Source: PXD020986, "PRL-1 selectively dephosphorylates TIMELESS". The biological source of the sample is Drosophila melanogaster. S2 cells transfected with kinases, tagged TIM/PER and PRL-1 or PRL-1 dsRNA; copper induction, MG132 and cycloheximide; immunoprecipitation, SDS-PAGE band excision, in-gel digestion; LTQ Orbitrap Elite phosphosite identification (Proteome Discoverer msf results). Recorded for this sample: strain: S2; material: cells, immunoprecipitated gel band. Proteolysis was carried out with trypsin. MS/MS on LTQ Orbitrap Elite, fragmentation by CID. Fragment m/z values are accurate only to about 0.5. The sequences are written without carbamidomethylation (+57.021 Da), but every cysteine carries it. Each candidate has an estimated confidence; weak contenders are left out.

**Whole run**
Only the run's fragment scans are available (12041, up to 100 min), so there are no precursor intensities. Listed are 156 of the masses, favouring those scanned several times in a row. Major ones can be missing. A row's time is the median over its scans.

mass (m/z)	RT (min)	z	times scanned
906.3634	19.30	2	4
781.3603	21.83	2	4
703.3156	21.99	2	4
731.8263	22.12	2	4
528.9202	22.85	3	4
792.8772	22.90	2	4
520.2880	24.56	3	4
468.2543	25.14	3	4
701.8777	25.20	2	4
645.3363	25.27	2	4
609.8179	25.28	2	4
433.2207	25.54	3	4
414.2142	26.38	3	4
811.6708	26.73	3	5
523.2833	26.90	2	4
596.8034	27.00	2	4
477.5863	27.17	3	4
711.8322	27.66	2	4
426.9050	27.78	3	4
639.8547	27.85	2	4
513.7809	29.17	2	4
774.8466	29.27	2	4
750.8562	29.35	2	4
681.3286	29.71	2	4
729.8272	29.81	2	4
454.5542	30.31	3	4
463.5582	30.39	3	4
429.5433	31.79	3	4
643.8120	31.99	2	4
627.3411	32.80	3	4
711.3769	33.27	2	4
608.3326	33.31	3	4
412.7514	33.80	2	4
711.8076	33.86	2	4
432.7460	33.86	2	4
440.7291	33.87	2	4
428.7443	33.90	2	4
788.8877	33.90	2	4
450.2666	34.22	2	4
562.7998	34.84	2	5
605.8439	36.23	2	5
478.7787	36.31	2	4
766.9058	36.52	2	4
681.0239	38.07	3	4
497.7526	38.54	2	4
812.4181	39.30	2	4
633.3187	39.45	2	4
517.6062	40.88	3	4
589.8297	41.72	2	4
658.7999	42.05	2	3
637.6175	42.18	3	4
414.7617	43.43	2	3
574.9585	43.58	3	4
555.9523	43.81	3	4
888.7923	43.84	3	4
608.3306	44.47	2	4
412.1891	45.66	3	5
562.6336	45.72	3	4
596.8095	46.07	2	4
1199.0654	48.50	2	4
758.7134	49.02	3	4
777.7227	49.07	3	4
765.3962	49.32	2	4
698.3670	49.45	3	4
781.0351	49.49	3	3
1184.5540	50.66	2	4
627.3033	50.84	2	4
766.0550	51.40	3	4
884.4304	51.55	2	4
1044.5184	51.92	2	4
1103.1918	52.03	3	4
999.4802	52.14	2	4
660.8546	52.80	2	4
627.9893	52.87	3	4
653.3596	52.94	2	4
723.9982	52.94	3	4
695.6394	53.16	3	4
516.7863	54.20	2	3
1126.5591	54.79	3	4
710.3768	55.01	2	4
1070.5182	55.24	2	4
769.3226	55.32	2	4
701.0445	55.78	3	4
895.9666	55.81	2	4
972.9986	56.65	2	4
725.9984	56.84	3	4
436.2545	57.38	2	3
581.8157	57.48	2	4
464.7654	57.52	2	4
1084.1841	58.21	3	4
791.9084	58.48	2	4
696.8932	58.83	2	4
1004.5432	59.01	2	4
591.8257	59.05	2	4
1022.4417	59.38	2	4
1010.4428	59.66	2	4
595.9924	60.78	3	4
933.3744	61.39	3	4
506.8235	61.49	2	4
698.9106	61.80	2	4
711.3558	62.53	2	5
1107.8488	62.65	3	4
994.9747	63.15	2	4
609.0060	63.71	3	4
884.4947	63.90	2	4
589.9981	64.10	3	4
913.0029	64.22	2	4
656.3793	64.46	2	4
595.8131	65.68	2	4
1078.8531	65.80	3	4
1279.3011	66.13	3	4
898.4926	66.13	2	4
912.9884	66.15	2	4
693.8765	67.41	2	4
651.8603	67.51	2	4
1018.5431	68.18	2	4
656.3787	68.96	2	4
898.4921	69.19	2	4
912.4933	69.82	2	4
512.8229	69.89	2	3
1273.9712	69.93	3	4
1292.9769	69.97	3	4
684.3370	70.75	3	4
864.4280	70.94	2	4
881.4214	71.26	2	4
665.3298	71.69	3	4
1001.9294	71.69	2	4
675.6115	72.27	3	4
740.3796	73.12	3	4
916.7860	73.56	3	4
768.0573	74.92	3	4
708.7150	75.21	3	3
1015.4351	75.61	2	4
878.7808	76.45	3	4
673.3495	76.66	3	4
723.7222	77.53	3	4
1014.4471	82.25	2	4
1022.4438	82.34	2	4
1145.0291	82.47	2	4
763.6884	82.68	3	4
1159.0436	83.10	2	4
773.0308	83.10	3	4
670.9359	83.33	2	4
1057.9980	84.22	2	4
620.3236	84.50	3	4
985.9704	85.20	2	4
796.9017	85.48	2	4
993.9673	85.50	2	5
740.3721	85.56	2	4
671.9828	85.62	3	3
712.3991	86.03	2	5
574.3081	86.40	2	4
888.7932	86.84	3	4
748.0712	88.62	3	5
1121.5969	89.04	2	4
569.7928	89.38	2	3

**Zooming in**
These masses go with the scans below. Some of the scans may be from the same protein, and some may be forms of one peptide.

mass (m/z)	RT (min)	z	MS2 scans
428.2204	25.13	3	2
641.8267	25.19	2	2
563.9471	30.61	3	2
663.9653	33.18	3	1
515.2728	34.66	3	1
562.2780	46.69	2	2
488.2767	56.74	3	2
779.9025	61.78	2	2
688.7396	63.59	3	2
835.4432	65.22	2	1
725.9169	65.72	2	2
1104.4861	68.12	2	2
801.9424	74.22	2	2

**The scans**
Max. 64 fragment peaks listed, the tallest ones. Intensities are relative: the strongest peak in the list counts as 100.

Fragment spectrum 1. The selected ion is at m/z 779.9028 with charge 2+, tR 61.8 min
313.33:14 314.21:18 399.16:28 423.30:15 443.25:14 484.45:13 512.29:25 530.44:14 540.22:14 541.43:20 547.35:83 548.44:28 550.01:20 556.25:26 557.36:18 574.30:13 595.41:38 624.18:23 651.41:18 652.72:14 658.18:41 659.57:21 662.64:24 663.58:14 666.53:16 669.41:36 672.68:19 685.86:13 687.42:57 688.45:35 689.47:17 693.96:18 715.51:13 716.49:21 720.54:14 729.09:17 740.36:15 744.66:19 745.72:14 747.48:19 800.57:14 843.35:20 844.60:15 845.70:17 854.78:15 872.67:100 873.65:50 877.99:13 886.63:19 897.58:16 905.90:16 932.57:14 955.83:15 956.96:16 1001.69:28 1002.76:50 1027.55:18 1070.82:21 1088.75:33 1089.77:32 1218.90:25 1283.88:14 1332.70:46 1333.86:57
Assignment: LIDESELPDWLTK
Estimated confidence: very high, 99%
From: ATP-dependent helicase brm (brm, P25439)
Peak annotations:
y(7) 872.67
y(4) 547.35
b(6) 687.42
y(7) M+1 873.65
y(11) 1332.70
b(6)-18 669.41
y(9) 1088.75
y(8) 1001.69
y(4) M+1 548.44
y(5) 662.64
b(8) 897.58
b(7) 800.57
a(5) or y(4)-17 530.44

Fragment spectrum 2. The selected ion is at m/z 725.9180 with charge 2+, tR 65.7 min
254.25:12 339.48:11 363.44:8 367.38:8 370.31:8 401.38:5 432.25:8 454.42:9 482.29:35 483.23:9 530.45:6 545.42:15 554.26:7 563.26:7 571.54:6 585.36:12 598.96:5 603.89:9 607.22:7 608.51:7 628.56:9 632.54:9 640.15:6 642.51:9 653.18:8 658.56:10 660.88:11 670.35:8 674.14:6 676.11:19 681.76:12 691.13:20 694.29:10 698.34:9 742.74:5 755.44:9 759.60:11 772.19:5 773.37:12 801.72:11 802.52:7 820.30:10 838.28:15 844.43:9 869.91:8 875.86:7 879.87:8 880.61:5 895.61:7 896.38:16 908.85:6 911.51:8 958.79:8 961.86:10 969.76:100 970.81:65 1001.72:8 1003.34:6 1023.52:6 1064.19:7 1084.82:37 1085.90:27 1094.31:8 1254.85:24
Assignment: PVGLDPITLLQER
Estimated confidence: very high, 99%
From: ATP-dependent helicase brm (brm, P25439)
Peak annotations:
y(8) 969.76
y(8) M+1 970.81
y(9) 1084.82
b(5) 482.29
y(9) M+1 1085.90
y(11) 1254.85
y(4) 545.42
b(3) 254.25
y(6) 759.60
y(5) 658.56
a(5) 454.42
b(5) M+1 483.23
y(3) 432.25
b(10)-18 1001.72
b(4) 367.38

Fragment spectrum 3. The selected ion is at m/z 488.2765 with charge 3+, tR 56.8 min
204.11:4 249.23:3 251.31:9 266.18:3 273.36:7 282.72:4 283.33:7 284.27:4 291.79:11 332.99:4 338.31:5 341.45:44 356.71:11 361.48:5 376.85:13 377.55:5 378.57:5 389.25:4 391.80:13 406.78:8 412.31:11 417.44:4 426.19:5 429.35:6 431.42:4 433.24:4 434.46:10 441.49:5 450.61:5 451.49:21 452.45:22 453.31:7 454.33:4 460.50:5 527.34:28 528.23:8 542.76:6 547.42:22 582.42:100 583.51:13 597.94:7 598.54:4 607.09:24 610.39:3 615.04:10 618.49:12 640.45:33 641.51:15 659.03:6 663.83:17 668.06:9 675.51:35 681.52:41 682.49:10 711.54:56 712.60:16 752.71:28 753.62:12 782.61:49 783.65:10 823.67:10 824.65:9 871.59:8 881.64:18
Assignment: HLEFLAAVLQHGK
Estimated confidence: very high, 99%
From: ATP-dependent helicase brm (brm, P25439)
Peak annotations:
y(5) 582.42
b(6) 711.54
b(7) 782.61
y(6)^2 or y(3) 341.45
y(6) 681.52
b(5) 640.45
b(4) 527.34
y(7) 752.71
y(11)^2 607.09
b(8) 881.64
y(12)^2 663.83
b(6) M+1 712.60
b(5) M+1 641.51
y(7)^2 376.85
y(5) M+1 583.51
b(7)^2 391.80
y(7) M+1 753.62
y(5)^2 291.79
y(8)^2 412.31
y(6) M+1 682.49
y(8) 823.67
b(7) M+1 783.65
b(2) 251.31
b(4) M+1 528.23
b(12)^2 659.03
b(8)^2 441.49

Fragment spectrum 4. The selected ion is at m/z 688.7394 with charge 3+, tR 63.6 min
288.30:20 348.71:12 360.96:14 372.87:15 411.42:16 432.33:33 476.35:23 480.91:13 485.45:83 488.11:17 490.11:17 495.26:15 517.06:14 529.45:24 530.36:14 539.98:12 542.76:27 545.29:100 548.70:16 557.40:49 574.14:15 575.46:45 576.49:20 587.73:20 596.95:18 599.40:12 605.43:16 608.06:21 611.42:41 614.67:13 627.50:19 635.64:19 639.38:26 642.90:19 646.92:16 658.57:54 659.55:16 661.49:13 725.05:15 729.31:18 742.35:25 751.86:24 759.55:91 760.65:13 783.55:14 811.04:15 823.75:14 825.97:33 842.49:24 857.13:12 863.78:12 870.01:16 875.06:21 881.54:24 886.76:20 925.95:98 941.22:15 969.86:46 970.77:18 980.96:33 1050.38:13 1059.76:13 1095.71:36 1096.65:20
Relative to scan 2, this peptide measures about 613.37 Da heavier. The peaks in common include that scan's y(3), y(4), y(5), y(6) and y(8). Moved by the same mass: that scan's b(4) to 980.96 (b(10) here), b(5) to 1095.71 (b(11) here).
Assignment: ITTVAKPVGLDPITLLQER
Estimated confidence: very high, 99%
From: ATP-dependent helicase brm (brm, P25439)
Peak annotations:
y(4) 545.29
y(17)^2 925.95
y(6) 759.55
y(8)^2 485.45
y(5) 658.57
y(8) 969.86
b(11) 1095.71
b(10) 980.96
y(3) 432.33
y(15)^2 825.97
y(9)^2 542.76
y(16)^2 875.06
a(3) 288.30
b(11) M+1 1096.65
y(8) M+1 970.77
b(12)^2 596.95
y(5) M+1 659.55
b(11)^2 548.70
b(6) 614.67
y(10)^2 599.40

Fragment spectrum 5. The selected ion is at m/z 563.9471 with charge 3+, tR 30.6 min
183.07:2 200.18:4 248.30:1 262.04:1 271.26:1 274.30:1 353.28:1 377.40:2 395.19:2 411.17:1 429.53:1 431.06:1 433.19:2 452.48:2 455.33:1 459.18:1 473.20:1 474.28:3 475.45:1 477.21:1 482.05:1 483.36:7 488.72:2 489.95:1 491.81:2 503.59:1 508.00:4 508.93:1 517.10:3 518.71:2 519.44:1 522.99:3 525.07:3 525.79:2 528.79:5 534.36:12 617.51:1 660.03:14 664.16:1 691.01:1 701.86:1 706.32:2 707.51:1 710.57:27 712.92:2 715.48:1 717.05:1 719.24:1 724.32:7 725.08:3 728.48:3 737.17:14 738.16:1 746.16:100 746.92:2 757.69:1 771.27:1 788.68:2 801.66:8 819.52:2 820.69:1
Assignment: AQATGNDEDAKDLITK
Estimated confidence: very high, 99%
From: ATP-dependent helicase brm (brm, P25439)
Peak annotations:
y(14)^2 746.16
y(13)^2 710.57
y(12)^2 660.03
y(14)-18^2 or y(14)-17^2 737.17
y(15)-18^3 534.36
b(2) 200.18
y(4) 474.28
y(9)^2 517.10
b(2)-17 183.07
y(8)^2 452.48
y(4) M+1 475.45

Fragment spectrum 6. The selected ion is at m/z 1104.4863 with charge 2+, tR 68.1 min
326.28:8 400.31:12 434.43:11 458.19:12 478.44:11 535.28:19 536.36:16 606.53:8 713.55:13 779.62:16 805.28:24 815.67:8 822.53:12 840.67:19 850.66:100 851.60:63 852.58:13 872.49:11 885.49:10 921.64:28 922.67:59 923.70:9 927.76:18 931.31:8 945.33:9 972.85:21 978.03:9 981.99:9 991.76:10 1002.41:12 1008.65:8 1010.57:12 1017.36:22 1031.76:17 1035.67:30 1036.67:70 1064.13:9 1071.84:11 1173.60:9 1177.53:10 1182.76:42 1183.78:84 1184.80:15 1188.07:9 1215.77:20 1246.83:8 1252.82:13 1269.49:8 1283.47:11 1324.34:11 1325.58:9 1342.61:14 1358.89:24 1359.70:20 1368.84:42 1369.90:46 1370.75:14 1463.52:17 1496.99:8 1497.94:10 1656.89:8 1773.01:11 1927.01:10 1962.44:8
Assignment: SCSTFEQWFNAPFATTGEK
Estimated confidence: very high, 99%
From: ATP-dependent helicase brm (brm, P25439)
Peak annotations:
y(8) 850.66
y(8) M+1 851.60
y(12) 1368.84
y(11) 1182.76
y(10) 1035.67
y(9) 921.64
b(7)-18 822.53
y(4) 434.43
y(15) 1773.01
y(13) M+1 1497.94
b(9) 1173.60
b(8)-18 1008.65
y(13) 1496.99
y(6) 606.53
b(14)-17 1656.89

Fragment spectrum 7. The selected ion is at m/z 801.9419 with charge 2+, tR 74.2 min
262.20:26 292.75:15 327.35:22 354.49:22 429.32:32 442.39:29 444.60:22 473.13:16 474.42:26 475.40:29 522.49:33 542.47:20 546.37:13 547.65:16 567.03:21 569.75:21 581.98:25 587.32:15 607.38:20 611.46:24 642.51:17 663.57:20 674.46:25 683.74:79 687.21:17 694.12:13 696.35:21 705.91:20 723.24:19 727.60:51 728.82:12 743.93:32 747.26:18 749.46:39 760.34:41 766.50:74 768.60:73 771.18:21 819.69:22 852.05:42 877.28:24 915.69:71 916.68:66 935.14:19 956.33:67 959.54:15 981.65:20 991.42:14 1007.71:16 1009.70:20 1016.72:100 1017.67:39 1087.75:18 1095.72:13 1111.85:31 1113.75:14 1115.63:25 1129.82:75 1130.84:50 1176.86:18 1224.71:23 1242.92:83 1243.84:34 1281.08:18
Assignment: FNVLLTTYEYVIK
Estimated confidence: very high, 98%
From: ATP-dependent helicase brm (brm, P25439)
Peak annotations:
y(8) 1016.72
y(10) 1242.92
y(9) 1129.82
y(7) 915.69
y(9) M+1 1130.84
y(8) M+1 1017.67
y(10) M+1 1243.84
y(4) 522.49
b(2) 262.20
b(4) 474.42

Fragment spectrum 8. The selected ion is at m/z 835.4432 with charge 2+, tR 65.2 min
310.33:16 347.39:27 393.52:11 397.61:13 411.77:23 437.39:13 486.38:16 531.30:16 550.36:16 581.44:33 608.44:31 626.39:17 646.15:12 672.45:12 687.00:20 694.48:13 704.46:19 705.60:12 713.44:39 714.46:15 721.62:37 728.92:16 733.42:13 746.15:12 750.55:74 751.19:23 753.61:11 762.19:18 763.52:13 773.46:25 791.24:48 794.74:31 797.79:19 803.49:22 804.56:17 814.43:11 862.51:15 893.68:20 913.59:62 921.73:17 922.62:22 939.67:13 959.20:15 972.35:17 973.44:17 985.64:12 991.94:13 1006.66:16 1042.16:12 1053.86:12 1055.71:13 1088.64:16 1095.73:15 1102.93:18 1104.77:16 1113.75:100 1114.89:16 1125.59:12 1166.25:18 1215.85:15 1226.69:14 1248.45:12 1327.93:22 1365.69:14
Assignment: TIQTISLVTYLM[+15.9949]DR
Estimated confidence: very high, 99%
From: ATP-dependent helicase brm (brm, P25439)
Peak annotations:
y(9) 1113.75
y(7) 913.59
y(5) 713.44
y(11) 1327.93
b(6)-18 626.39
y(4) 550.36
y(9) M+1 1114.89
y(5) M+1 714.46
b(11)-18 1215.85
y(9)-18 1095.73
y(10) 1226.69
b(9)-18 939.67
y(3) 437.39
y(6) 814.43

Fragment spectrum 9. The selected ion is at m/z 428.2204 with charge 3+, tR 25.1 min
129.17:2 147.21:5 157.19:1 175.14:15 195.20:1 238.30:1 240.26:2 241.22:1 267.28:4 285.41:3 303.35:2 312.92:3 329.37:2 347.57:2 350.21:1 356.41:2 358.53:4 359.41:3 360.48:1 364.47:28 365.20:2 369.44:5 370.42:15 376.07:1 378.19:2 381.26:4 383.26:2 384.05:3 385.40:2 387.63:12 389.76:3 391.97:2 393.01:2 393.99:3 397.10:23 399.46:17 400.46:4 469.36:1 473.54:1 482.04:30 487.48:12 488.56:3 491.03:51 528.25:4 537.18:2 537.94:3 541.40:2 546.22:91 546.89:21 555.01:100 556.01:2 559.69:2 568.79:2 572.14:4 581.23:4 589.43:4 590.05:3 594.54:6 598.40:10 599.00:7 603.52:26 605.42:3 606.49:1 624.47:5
Assignment: SSQENLHALQR
Estimated confidence: very high, 99%
From: ATP-dependent helicase brm (brm, P25439)
Peak annotations:
y(9)^2 or b(10)^2 555.01
b(5) 546.22
y(8)^2 or b(9)^2 491.03
b(9)-18^2 or y(8)-18^2 482.04
y(9)^3 370.42
y(1) or b(2) 175.14
y(4) 487.48
y(10)^2 598.40
a(2) 147.21
y(6)^2 369.44
y(5) 624.47
y(5)^2 312.92
y(4) M+1 488.56

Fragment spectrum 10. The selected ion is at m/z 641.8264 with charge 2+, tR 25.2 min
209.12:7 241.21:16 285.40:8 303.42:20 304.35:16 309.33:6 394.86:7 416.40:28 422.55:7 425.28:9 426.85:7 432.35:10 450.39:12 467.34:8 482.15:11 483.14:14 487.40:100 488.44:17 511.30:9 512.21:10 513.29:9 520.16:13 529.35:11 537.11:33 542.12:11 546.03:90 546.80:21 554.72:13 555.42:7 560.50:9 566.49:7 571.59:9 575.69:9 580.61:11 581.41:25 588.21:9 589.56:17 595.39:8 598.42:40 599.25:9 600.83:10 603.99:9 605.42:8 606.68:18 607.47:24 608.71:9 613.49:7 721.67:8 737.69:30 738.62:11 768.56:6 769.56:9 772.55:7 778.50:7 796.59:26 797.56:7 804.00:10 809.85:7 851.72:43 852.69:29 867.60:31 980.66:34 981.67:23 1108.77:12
Assignment: SSQENLHALQR
Estimated confidence: very high, 99%
From: ATP-dependent helicase brm (brm, P25439)
Peak annotations:
y(4) 487.40
y(9)-18^2 or b(10)-18^2 546.03
y(7) 851.72
y(10)^2 598.42
y(8) or b(9) 980.66
b(8) 867.60
y(6) 737.69
y(7) M+1 852.69
y(3) 416.40
b(7) 796.59
y(5)-17 607.47
y(2) or b(3) 303.42
y(4) M+1 488.44
y(9) or b(10) 1108.77
y(6) M+1 738.62
b(5)-17 529.35
b(4) 432.35
b(7) M+1 797.56
b(7)-18 778.50
a(7) 768.56

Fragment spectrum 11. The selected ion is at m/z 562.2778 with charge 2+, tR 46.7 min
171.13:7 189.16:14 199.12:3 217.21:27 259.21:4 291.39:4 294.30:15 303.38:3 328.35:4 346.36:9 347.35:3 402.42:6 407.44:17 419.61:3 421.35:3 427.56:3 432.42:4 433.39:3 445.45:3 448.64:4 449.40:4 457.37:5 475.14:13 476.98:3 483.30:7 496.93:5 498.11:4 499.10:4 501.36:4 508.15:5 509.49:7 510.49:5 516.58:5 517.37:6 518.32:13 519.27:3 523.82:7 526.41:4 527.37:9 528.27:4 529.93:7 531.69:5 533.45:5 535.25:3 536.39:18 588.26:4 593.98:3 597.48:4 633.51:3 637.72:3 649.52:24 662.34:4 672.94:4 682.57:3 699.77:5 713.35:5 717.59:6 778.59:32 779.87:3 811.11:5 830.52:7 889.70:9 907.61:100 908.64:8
Assignment: SEEEIEIFK
Estimated confidence: very high, 99%
From: ATP-dependent helicase brm (brm, P25439)
Peak annotations:
y(7) 907.61
y(6) 778.59
b(2) 217.21
y(5) 649.52
y(4) 536.39
y(3) 407.44
y(2) 294.30
a(2) 189.16
b(3) 346.36
y(7) M+1 908.64
b(7) 830.52
b(4)-18 457.37
b(2)-18 199.12

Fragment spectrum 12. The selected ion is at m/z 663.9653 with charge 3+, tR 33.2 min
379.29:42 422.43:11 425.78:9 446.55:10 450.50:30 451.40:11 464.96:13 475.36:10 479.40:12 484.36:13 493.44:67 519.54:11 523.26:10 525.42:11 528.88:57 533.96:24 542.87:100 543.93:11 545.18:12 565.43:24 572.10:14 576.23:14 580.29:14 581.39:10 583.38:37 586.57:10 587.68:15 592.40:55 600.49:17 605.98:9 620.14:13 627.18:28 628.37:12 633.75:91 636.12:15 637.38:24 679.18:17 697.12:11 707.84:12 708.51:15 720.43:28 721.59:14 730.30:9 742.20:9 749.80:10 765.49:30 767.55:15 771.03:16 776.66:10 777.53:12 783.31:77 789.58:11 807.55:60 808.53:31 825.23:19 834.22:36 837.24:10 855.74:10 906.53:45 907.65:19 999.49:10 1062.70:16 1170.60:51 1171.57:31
Assignment: YCDHTGGHGVVSGPDLYR
Estimated confidence: very high, 99%
From: ATP-dependent helicase brm (brm, P25439)
Peak annotations:
b(10)^2 542.87
b(9)^2 493.44
y(7) 807.55
b(11)^2 592.40
y(8) 906.53
b(11)-18^2 583.38
y(16)^2 834.22
y(7) M+1 808.53
y(6) 720.43
b(10)-18^2 533.96
y(8) M+1 907.65
y(11)^2 600.49
y(10) 1062.70
b(12)^2 636.12
b(4) 576.23
y(6) M+1 721.59
b(8)^2 464.96
b(9)-18^2 484.36
y(14)^2 707.84
y(15)^2 776.66

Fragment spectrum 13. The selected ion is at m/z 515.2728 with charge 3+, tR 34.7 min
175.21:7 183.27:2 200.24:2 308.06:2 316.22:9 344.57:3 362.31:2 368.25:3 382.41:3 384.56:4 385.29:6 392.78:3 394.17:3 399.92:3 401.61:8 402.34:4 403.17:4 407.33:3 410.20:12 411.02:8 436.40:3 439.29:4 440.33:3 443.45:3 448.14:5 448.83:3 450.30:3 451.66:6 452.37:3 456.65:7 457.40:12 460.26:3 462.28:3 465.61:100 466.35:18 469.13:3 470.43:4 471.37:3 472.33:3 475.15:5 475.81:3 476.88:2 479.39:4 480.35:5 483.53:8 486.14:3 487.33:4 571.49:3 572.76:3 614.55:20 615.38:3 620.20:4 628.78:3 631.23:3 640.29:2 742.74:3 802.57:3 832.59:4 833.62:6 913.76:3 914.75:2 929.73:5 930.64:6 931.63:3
Assignment: HQHLN[+0.9840]GNQVNLLR
Estimated confidence: high, 95%
From: ATP-dependent helicase brm (brm, P25439)
Peak annotations:
b(8)^2 465.61
y(5) 614.55
b(5)^2 316.22
y(3) 401.61
y(1) 175.21
b(8) 930.64
b(3) 403.17
y(10)^2 571.49
y(5) M+1 615.38
b(8) M+1 931.63
b(7) 802.57
y(8) 913.76

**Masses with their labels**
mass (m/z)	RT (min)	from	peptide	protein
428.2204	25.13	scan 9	SSQENLHALQR	brm
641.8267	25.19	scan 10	SSQENLHALQR	brm
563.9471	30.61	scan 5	AQATGNDEDAKDLITK	brm
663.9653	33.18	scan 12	YCDHTGGHGVVSGPDLYR	brm
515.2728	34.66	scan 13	HQHLN[+0.9840]GNQVNLLR	brm
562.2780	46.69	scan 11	SEEEIEIFK	brm
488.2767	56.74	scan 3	HLEFLAAVLQHGK	brm
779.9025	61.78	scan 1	LIDESELPDWLTK	brm
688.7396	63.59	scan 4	ITTVAKPVGLDPITLLQER	brm
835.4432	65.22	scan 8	TIQTISLVTYLM[+15.9949]DR	brm
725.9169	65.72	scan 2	PVGLDPITLLQER	brm
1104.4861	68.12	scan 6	SCSTFEQWFNAPFATTGEK	brm
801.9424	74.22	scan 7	FNVLLTTYEYVIK	brm

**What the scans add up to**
- Scans 1, 2, 3, 4, 5, 6, 7, 8, 9, 10, 11, 12 and 13: 12 peptides of ATP-dependent helicase brm (brm, P25439). These scans cover residues 133-143, 171-183, 393-411, 513-525, 720-735, 805-818, 872-884, 954-972, 1078-1095, 1295-1303 and 1323-1335 of its 1638 residues.